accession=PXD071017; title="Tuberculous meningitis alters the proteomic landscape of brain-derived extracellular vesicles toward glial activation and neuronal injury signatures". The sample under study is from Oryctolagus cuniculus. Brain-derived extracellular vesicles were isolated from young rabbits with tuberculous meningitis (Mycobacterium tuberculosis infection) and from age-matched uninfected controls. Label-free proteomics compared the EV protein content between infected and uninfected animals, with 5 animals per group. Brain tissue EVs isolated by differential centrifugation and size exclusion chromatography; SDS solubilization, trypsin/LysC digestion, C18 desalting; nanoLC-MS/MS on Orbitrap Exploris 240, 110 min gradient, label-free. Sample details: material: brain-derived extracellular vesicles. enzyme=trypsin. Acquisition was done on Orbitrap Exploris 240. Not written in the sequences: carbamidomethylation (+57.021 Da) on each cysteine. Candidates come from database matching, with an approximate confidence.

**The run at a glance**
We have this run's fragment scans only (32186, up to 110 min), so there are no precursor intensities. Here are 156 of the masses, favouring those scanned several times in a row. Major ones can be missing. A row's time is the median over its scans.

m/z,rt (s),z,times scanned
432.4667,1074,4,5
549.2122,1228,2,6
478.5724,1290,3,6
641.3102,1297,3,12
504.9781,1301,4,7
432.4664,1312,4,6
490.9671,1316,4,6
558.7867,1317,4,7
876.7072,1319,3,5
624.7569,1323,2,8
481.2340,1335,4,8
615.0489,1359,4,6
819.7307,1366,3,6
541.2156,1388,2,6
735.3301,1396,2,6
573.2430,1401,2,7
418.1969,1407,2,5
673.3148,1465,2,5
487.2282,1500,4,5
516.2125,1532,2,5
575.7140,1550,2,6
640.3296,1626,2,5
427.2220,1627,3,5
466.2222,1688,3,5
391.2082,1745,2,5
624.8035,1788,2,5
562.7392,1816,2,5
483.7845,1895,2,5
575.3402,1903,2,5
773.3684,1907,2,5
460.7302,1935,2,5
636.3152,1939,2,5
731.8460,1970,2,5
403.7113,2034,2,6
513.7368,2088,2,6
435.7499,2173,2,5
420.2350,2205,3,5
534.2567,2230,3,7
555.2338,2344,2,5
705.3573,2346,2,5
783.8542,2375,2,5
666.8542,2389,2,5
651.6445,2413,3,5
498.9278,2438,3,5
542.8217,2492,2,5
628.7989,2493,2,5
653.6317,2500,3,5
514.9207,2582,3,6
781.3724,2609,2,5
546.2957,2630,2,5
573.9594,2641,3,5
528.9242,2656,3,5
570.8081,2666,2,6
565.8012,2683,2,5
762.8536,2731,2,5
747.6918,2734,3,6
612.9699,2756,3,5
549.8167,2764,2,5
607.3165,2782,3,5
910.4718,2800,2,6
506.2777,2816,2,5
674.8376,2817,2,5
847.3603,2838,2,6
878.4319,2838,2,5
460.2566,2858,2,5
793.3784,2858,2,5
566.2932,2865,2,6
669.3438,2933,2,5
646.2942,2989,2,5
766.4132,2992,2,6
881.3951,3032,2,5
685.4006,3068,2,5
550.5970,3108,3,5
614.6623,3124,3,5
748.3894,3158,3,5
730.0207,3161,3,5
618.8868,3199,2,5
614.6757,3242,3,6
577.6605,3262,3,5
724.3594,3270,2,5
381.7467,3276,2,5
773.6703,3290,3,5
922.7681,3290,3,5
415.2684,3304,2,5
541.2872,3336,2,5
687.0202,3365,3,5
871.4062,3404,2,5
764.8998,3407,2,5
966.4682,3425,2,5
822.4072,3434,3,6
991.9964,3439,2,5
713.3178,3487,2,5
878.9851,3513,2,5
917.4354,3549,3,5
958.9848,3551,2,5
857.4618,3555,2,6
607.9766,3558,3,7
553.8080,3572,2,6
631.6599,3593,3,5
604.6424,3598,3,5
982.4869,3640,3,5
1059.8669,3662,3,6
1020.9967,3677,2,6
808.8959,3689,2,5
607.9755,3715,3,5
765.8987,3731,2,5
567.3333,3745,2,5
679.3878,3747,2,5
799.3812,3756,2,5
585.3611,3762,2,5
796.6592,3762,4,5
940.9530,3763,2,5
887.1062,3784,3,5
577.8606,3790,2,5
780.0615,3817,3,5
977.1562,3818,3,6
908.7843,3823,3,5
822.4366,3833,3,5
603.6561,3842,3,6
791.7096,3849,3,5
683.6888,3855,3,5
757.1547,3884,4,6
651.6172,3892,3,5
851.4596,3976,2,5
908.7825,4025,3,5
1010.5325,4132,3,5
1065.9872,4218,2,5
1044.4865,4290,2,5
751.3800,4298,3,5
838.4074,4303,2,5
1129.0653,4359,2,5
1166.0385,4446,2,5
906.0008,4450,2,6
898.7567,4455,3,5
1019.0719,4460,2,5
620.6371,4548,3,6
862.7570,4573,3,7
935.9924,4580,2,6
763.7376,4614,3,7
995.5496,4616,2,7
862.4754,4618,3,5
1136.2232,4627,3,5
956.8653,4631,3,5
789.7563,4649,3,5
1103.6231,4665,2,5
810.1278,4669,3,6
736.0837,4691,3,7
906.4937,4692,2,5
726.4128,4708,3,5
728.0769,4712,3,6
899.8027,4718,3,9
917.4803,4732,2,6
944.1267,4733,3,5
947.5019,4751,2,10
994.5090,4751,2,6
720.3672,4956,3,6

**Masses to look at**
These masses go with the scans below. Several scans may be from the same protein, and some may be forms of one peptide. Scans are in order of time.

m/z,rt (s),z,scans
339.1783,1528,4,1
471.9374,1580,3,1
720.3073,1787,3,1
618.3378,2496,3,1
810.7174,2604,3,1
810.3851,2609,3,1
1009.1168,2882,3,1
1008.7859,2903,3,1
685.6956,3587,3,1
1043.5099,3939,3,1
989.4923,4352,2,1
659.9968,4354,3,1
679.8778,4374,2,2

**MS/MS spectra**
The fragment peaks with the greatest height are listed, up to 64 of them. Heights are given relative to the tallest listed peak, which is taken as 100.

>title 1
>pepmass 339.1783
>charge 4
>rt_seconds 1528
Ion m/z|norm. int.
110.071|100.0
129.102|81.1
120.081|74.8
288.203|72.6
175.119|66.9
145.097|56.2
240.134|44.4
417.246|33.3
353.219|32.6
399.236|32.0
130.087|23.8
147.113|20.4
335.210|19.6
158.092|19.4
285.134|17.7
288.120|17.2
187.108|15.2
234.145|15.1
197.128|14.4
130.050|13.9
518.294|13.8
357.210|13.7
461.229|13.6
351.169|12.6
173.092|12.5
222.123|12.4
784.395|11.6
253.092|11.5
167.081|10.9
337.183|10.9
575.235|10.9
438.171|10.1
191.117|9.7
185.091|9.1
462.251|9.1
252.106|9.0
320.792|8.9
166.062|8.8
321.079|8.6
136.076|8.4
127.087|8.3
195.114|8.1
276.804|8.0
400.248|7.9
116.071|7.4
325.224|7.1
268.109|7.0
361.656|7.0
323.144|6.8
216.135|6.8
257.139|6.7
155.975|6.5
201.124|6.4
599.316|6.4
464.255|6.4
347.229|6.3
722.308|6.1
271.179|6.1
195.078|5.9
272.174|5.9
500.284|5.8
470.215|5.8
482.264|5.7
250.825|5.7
Candidate sequences:
- ITAFHNAHDLSK	99%
From: Cohesin subunit SA (STAG2, B7NZG9)
Matched peaks: 147.113 y1 | 234.145 y2 | 347.229 y3 | 462.251 y4 | 599.316 y5 | 784.395 y7 | 461.229 y8^2+ | 129.102 y1-H2O | 130.087 y1-NH3 | 216.135 y2-H2O | 197.128 b2-H2O | 323.144 HNA internal | 438.171 NAHD internal | 470.215 AFHN internal | 110.071 immonium H | 120.081 immonium F

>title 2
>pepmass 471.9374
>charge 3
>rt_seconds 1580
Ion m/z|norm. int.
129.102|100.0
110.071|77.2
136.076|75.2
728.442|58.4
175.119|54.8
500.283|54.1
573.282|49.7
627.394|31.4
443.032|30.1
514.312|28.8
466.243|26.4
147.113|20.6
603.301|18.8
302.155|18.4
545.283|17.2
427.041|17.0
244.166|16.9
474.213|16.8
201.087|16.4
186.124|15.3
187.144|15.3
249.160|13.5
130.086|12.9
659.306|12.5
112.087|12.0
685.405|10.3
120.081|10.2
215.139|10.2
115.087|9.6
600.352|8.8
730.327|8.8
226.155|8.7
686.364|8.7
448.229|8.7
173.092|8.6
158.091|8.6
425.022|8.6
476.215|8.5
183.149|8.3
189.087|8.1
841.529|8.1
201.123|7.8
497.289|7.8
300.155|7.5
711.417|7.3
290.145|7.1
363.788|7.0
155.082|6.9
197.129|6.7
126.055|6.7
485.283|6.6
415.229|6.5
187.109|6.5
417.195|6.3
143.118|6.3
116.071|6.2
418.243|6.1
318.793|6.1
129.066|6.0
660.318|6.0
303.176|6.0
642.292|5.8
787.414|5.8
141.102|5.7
Candidate sequences:
- KGCAGVITLNRPK	99%
From: 3-hydroxyisobutyryl-CoA hydrolase (HIBCH, A0A5F9C9G5)
Matched peaks: 147.113 y1 | 244.166 y2 | 514.312 y4 | 627.394 y5 | 728.442 y6 | 841.529 y7 | 186.124 b2 | 417.195 b4 | 474.213 b5 | 573.282 b6 | 686.364 b7 | 787.414 b8 | 129.102 y1-H2O | 130.086 y1-NH3 | 226.155 y2-H2O | 497.289 y4-NH3 | 711.417 y6-NH3 | 545.283 a6 | 485.283 TLNR internal | 112.087 immonium R-NH3

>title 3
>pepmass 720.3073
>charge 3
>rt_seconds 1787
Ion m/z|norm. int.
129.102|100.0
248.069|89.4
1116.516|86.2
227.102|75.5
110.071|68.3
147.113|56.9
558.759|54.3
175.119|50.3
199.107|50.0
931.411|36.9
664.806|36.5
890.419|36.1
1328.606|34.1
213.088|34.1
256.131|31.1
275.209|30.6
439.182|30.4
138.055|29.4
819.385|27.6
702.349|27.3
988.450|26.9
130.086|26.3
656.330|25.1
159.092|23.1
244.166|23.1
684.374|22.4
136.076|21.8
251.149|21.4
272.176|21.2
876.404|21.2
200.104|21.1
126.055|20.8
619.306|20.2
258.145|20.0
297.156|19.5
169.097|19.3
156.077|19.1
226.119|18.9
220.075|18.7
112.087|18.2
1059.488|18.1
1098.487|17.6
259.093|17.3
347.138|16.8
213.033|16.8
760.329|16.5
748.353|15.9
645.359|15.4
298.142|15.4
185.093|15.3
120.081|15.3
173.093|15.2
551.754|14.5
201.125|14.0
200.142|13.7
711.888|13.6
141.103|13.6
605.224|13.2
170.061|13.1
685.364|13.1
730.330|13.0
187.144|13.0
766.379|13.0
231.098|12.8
Candidate sequences:
- SCVEEPEPDPEAAEGDGDKK	99%
From: Heparin binding growth factor (HDGF, A0A5F9CXA1)
Matched peaks: 147.113 y1 | 275.209 y2 | 619.306 y6 | 748.353 y7 | 819.385 y8 | 890.419 y9 | 1116.516 y11 | 558.759 y11^2+ | 1328.606 y13 | 664.806 y13^2+ | 248.069 b2 | 347.138 b3 | 605.224 b5 | 129.102 y1-H2O | 130.086 y1-NH3 | 730.330 y7-H2O | 1098.487 y11-H2O | 220.075 a2 | 298.142 PEA internal | 439.182 PEPD internal

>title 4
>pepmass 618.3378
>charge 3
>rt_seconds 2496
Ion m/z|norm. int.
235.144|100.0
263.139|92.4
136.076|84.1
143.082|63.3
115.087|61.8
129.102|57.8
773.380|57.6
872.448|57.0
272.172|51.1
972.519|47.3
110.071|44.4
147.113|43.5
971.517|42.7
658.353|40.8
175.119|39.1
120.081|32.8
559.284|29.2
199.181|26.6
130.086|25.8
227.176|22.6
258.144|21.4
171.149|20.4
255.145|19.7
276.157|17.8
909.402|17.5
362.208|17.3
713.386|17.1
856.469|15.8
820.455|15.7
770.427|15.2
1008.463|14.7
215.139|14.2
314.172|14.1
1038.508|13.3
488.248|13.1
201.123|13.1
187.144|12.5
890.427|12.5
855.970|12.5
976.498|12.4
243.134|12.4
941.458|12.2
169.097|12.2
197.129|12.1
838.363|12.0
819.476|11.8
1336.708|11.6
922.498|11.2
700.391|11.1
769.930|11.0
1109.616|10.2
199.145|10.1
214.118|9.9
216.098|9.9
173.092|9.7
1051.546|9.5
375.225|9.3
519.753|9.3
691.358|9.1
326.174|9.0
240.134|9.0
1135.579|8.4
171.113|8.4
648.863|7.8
Candidate sequences:
- AAATLETERPLPVEVEK	99%
From: Heparin binding growth factor (HDGF, A0A5F9CXA1)
Matched peaks: 147.113 y1 | 276.157 y2 | 375.225 y3 | 700.391 y6 | 648.863 y11^2+ | 713.386 y12^2+ | 769.930 y13^2+ | 820.455 y14^2+ | 855.970 y15^2+ | 143.082 b2 | 214.118 b3 | 658.353 b7 | 129.102 y1-H2O | 130.086 y1-NH3 | 258.144 y2-H2O | 115.087 a2 | 326.174 PVE internal | 770.427 y13^2+ M+1 | 856.469 y15^2+ M+1
Further peaks fit a co-eluting peptide: VYVVDVASEPR, charge 2, m/z 617.33; its peaks: 175.119 y1 | 263.139 b2 | 272.172 y2 | 362.208 b3 | 488.248 y4 | 559.284 y5 | 773.380 y7 | 872.448 y8 | 971.517 y9

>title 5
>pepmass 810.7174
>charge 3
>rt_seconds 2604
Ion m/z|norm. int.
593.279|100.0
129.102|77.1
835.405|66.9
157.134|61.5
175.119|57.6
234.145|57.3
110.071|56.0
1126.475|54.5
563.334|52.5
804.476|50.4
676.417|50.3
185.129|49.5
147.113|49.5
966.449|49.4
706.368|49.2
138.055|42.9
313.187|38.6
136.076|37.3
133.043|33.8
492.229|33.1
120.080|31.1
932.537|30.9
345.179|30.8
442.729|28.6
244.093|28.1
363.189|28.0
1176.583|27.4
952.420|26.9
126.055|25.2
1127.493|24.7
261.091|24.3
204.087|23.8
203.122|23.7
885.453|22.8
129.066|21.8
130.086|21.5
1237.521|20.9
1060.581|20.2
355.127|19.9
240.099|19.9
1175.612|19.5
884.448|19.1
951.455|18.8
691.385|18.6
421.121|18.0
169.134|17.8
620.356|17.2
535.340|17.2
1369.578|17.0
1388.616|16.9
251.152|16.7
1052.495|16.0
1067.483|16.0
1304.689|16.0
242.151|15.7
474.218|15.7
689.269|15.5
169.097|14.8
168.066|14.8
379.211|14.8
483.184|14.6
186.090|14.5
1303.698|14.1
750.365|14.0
Candidate sequences:
- LAQIHIQQQDQCMEITEESK selected as M+1	98%
From: Dynactin subunit 3 (DCTN3, G1SD49)
Matched peaks: 147.113 y1 | 234.145 y2 | 363.189 y3 | 492.229 y4 | 593.279 y5 | 706.368 y6 | 835.405 y7 | 966.449 y8 | 1126.475 y9 | 1369.578 y11 | 185.129 b2 | 313.187 b3 | 563.334 b5 | 676.417 b6 | 804.476 b7 | 932.537 b8 | 1060.581 b9 | 1175.612 b10 | 1303.698 b11 | 129.102 y1-H2O | 130.086 y1-NH3 | 345.179 y3-H2O | 474.218 y4-H2O | 1237.521 y10-NH3 | 157.134 a2 | 535.340 a5 | 242.151 QI internal | 244.093 QD internal | 251.152 IH internal | 261.091 ME internal | 379.211 QIH internal | 421.121 CME internal | 110.071 immonium H | 133.043 immonium C(cam)

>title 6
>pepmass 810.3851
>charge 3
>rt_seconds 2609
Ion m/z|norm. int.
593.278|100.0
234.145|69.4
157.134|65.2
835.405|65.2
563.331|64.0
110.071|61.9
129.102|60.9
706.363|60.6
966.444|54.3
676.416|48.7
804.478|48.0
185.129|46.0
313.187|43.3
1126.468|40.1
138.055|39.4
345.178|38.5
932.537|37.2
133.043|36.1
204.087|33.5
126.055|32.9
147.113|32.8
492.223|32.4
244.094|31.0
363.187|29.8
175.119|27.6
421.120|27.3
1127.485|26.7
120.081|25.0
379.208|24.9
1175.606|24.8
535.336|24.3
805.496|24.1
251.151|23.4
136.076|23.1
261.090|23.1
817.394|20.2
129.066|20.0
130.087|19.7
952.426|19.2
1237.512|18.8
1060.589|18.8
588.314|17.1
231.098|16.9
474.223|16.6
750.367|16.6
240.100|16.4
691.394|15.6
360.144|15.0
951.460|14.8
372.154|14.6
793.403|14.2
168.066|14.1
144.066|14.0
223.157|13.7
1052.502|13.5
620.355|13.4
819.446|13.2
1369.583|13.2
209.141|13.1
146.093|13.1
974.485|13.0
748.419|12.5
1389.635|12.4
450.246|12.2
Candidate sequences:
- LAQIHIQQQDQCMEITEESK	99%
From: Dynactin subunit 3 (DCTN3, G1SD49)
Matched peaks: 147.113 y1 | 234.145 y2 | 363.187 y3 | 593.278 y5 | 706.363 y6 | 835.405 y7 | 966.444 y8 | 1126.468 y9 | 185.129 b2 | 313.187 b3 | 563.331 b5 | 676.416 b6 | 804.478 b7 | 932.537 b8 | 1060.589 b9 | 1175.606 b10 | 588.314 b10^2+ | 129.102 y1-H2O | 130.087 y1-NH3 | 345.178 y3-H2O | 474.223 y4-H2O | 817.394 y7-H2O | 1237.512 y10-NH3 | 157.134 a2 | 535.336 a5 | 223.157 IH-CO internal | 231.098 TE internal | 244.094 QD internal | 251.151 IH internal | 261.090 ME internal | 360.144 TEE internal | 372.154 QQD internal | 379.208 QIH internal | 421.120 CME internal | 450.246 AQIH internal | 110.071 immonium H | 133.043 immonium C(cam)

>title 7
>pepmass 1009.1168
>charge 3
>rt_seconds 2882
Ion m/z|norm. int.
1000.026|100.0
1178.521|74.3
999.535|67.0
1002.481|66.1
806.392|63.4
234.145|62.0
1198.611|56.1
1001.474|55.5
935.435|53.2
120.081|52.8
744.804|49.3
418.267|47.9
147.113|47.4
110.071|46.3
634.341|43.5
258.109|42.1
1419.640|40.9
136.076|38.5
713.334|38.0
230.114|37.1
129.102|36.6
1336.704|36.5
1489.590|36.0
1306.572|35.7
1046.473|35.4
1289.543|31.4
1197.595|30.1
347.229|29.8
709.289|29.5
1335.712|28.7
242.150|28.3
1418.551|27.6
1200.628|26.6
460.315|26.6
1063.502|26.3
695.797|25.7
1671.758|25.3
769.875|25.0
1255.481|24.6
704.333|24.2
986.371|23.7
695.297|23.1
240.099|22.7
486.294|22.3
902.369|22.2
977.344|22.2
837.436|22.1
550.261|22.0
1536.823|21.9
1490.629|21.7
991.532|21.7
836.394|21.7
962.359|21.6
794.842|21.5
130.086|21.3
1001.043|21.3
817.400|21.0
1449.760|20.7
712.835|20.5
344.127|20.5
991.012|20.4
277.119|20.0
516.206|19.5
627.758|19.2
Candidate sequences:
- QEFEATEDHAGGYAVLQDQEGDTDTGLK selected as M+1	90%
From: Microtubule-associated protein (MAPT, A0A5F9C8U7)
Matched peaks: 147.113 y1 | 418.267 y4 | 634.341 y6 | 806.392 y8 | 935.435 y9 | 1063.502 y10 | 1178.521 y11 | 1306.572 y12 | 258.109 b2 | 129.102 y1-H2O | 130.086 y1-NH3 | 1046.473 y10-NH3 | 1289.543 y12-NH3 | 240.099 b2-H2O | 516.206 b4-H2O | 1255.481 b12-NH3 | 627.758 b12-H2O^2+ | 1418.551 b13-NH3 | 709.289 b13-H2O^2+ | 1489.590 b14-NH3 | 744.804 b14-H2O^2+ | 230.114 a2 | 242.150 LQ internal | 277.119 EF internal | 110.071 immonium H | 120.081 immonium F | 136.076 immonium Y

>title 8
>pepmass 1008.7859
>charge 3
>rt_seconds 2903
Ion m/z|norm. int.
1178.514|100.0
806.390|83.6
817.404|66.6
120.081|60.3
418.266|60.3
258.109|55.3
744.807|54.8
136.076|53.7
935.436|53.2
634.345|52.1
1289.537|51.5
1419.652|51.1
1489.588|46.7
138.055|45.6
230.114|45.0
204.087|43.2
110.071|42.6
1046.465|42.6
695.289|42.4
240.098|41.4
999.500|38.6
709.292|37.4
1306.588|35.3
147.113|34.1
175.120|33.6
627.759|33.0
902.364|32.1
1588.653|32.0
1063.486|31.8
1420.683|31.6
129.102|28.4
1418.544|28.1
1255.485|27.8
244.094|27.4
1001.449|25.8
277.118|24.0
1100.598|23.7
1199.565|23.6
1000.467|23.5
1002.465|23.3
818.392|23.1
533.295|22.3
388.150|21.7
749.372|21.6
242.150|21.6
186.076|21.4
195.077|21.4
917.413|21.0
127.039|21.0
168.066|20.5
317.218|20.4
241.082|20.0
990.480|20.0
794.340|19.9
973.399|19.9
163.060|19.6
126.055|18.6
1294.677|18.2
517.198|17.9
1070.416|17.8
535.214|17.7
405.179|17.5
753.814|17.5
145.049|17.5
Candidate sequences:
- QEFEATEDHAGGYAVLQDQEGDTDTGLK	99%
From: Microtubule-associated protein (MAPT, A0A5F9C8U7)
Matched peaks: 147.113 y1 | 317.218 y3 | 418.266 y4 | 533.295 y5 | 634.345 y6 | 749.372 y7 | 806.390 y8 | 935.436 y9 | 1063.486 y10 | 1178.514 y11 | 1306.588 y12 | 1419.652 y13 | 258.109 b2 | 405.179 b3 | 753.814 b14^2+ | 129.102 y1-H2O | 917.413 y9-H2O | 1046.465 y10-NH3 | 1289.537 y12-NH3 | 240.098 b2-H2O | 241.082 b2-NH3 | 388.150 b3-NH3 | 517.198 b4-NH3 | 1070.416 b9-NH3 | 535.214 b9-H2O^2+ | 1255.485 b12-NH3 | 627.759 b12-H2O^2+ | 1418.544 b13-NH3 | 709.292 b13-H2O^2+ | 1489.588 b14-NH3 | 744.807 b14-H2O^2+ | 1588.653 b15-NH3 | 794.340 b15-H2O^2+ | 230.114 a2 | 242.150 LQ internal | 244.094 QD internal | 277.118 EF internal | 110.071 immonium H | 120.081 immonium F | 136.076 immonium Y

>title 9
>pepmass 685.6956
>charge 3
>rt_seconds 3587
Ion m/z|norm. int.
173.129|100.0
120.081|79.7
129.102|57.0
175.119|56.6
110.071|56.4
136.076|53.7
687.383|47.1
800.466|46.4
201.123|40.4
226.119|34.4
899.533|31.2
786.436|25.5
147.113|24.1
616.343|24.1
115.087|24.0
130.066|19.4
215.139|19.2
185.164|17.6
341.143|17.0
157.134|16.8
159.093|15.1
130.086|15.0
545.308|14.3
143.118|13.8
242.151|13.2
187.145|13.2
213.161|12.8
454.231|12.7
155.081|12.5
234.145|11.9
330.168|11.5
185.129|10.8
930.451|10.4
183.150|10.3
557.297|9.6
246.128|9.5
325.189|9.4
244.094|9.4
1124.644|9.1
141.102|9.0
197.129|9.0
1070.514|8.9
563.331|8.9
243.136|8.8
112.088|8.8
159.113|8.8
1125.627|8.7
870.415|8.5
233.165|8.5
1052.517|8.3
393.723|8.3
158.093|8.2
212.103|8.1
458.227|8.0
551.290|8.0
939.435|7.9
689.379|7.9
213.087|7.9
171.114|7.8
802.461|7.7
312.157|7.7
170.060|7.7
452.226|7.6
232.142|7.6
Candidate sequences: unknown
Several fragments fit a peptide of similar m/z: LTDQVMQNPQVLAALQER, charge 3, m/z 685.36; its peaks: 175.119 y1 | 215.139 b2 | 330.168 b3 | 458.227 b4 | 545.308 y4 | 616.343 y5 | 687.383 y6 | 800.466 y7 | 899.533 y8 | 1124.644 y10

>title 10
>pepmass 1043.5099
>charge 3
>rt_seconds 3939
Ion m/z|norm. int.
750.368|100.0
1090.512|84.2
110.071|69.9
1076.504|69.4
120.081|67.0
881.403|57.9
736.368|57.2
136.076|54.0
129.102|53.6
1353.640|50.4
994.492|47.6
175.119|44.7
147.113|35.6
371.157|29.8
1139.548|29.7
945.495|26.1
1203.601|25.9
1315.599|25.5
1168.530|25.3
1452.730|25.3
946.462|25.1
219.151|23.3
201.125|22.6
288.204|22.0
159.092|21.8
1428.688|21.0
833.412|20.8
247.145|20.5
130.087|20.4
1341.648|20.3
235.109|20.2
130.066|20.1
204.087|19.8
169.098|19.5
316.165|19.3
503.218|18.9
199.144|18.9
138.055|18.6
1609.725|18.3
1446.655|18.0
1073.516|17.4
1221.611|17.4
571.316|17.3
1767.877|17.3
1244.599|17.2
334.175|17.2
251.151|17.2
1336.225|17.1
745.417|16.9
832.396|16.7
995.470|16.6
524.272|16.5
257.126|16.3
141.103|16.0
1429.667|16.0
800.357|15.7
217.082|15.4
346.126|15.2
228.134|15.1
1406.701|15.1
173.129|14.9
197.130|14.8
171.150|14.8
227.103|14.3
Candidate sequences:
- VVLHDGDPNEPASDYINANIIMPEFETK	90%
From: Tyrosine-protein phosphatase non-receptor type (PTPN11, G1SLZ8)
Matched peaks: 147.113 y1 | 524.272 y4 | 750.368 y6 | 881.403 y7 | 994.492 y8 | 1221.611 y10 | 1406.701 y12 | 199.144 b2 | 736.368 b7 | 833.412 b8 | 1076.504 b10 | 1244.599 b12 | 1446.655 b14 | 1609.725 b15 | 129.102 y1-H2O | 130.087 y1-NH3 | 1203.601 y10-H2O | 1139.548 y20-H2O^2+ | 171.150 a2 | 141.103 PA-CO internal | 169.098 PA internal | 227.103 EP internal | 228.134 IN internal | 251.151 LH internal | 371.157 PASD internal | 503.218 PEFE internal | 110.071 immonium H | 120.081 immonium F | 136.076 immonium Y

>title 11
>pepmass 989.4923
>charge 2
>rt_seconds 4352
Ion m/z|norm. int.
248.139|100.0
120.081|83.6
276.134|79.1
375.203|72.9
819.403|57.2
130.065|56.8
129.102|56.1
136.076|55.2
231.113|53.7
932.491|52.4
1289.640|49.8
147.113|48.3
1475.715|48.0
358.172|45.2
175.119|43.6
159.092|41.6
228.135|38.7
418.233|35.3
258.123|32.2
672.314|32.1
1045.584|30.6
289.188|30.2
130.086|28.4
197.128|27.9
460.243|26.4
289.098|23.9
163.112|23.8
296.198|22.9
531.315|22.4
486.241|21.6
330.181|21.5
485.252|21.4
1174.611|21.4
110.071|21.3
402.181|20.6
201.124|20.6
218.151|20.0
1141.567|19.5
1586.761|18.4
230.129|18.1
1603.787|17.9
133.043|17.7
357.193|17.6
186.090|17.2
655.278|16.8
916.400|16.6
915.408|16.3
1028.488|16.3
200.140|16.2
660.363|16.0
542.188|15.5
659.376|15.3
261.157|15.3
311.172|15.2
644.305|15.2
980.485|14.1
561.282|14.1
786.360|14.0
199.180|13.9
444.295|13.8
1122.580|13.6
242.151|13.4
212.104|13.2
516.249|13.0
Candidate sequences:
- QFVQWDELLCQLEAAK	99%
From: Dynactin subunit 3 (DCTN3, G1SD49)
Matched peaks: 147.113 y1 | 218.151 y2 | 289.188 y3 | 418.233 y4 | 531.315 y5 | 659.376 y6 | 819.403 y7 | 932.491 y8 | 1045.584 y9 | 1174.611 y10 | 1289.640 y11 | 1475.715 y12 | 1603.787 y13 | 276.134 b2 | 375.203 b3 | 129.102 y1-H2O | 130.086 y1-NH3 | 200.140 y2-H2O | 201.124 y2-NH3 | 1586.761 y13-NH3 | 258.123 b2-H2O | 357.193 b3-H2O | 358.172 b3-NH3 | 485.252 b4-H2O | 486.241 b4-NH3 | 672.314 b5-NH3 | 786.360 b6-H2O | 915.408 b7-H2O | 916.400 b7-NH3 | 1028.488 b8-H2O | 1141.567 b9-H2O | 248.139 a2 | 980.485 prec-H2O^2+ | 228.135 VQ internal | 242.151 QL internal | 289.098 CQ internal | 402.181 LCQ internal | 516.249 ELLC internal | 561.282 FVQW internal | 120.081 immonium F | 133.043 immonium C(cam) | 159.092 immonium W

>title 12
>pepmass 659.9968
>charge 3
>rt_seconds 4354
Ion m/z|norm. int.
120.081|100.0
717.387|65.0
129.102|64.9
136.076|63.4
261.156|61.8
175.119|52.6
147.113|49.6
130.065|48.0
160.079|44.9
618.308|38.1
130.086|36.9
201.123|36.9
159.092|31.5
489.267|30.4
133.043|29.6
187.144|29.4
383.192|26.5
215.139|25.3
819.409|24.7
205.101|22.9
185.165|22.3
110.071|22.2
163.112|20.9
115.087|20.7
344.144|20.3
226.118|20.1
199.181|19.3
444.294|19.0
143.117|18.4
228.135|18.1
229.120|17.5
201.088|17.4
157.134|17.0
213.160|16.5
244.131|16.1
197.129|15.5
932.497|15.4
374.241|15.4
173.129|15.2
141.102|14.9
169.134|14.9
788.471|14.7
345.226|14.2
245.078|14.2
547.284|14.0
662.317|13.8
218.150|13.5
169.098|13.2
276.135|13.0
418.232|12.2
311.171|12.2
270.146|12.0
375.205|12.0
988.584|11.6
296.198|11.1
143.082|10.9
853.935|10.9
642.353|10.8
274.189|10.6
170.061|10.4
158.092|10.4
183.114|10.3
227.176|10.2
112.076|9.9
Same neutral mass as scan 11, at another charge and at about the same time. Recurring here: scan 11's b2, b3, y1, y2, y4, y7 and y8.
Candidate sequences:
- QFVQWDELLCQLEAAK	90%
From: Dynactin subunit 3 (DCTN3, G1SD49)
Matched peaks: 147.113 y1 | 218.150 y2 | 418.232 y4 | 819.409 y7 | 932.497 y8 | 276.135 b2 | 375.205 b3 | 129.102 y1-H2O | 130.086 y1-NH3 | 201.123 y2-NH3 | 642.353 y6-NH3 | 120.081 immonium F | 133.043 immonium C(cam) | 159.092 immonium W

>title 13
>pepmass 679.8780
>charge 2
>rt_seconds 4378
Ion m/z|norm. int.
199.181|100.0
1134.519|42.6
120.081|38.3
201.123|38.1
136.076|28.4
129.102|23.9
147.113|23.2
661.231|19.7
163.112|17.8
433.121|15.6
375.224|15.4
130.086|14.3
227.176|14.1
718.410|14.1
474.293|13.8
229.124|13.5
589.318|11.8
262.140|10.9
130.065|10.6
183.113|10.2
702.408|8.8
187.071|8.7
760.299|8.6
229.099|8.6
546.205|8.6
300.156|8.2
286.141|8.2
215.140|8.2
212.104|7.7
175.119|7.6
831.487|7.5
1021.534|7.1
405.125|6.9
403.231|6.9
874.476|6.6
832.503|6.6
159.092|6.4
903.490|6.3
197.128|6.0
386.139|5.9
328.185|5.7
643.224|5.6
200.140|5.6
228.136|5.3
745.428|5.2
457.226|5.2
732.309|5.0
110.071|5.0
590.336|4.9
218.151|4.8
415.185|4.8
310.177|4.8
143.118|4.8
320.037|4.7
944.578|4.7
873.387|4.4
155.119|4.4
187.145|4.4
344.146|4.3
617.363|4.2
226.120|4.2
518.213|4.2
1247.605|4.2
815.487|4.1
Candidate sequences:
- VEDLALVSGVGATK	85%
From: Endonuclease/exonuclease/phosphatase family domain-containing protein 1 (EEPD1, G1SNA6)
Matched peaks: 147.113 y1 | 310.177 y7^2+ | 718.410 y8 | 831.487 y9 | 344.146 b3 | 457.226 b4 | 129.102 y1-H2O | 130.086 y1-NH3 | 201.123 a2

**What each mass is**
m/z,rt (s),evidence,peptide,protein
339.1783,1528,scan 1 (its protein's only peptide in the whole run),ITAFHNAHDLSK,STAG2 (rests on one peptide)
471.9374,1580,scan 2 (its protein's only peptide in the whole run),KGCAGVITLNRPK,HIBCH (rests on one peptide)
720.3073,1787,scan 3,SCVEEPEPDPEAAEGDGDKK,HDGF
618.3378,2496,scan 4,AAATLETERPLPVEVEK,HDGF
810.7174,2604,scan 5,LAQIHIQQQDQCMEITEESK selected as M+1,DCTN3
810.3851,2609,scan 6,LAQIHIQQQDQCMEITEESK,DCTN3
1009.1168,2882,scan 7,QEFEATEDHAGGYAVLQDQEGDTDTGLK selected as M+1,MAPT
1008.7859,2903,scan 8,QEFEATEDHAGGYAVLQDQEGDTDTGLK,MAPT
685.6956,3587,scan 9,unknown,-
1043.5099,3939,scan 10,VVLHDGDPNEPASDYINANIIMPEFETK,PTPN11
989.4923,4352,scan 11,QFVQWDELLCQLEAAK,DCTN3
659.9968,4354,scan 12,QFVQWDELLCQLEAAK,DCTN3
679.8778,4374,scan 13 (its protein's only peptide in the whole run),VEDLALVSGVGATK,EEPD1 (rests on one peptide)

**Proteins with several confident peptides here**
- Scans 3 and 4: 2 peptides of Heparin binding growth factor (HDGF, A0A5F9CXA1). These scans cover residues 107-126 and 181-197 of its 240 residues.
- Scans 5, 6, 11 and 12: 2 peptides of Dynactin subunit 3 (DCTN3, G1SD49). These scans cover residues 129-148 and 164-179 of its 186 residues.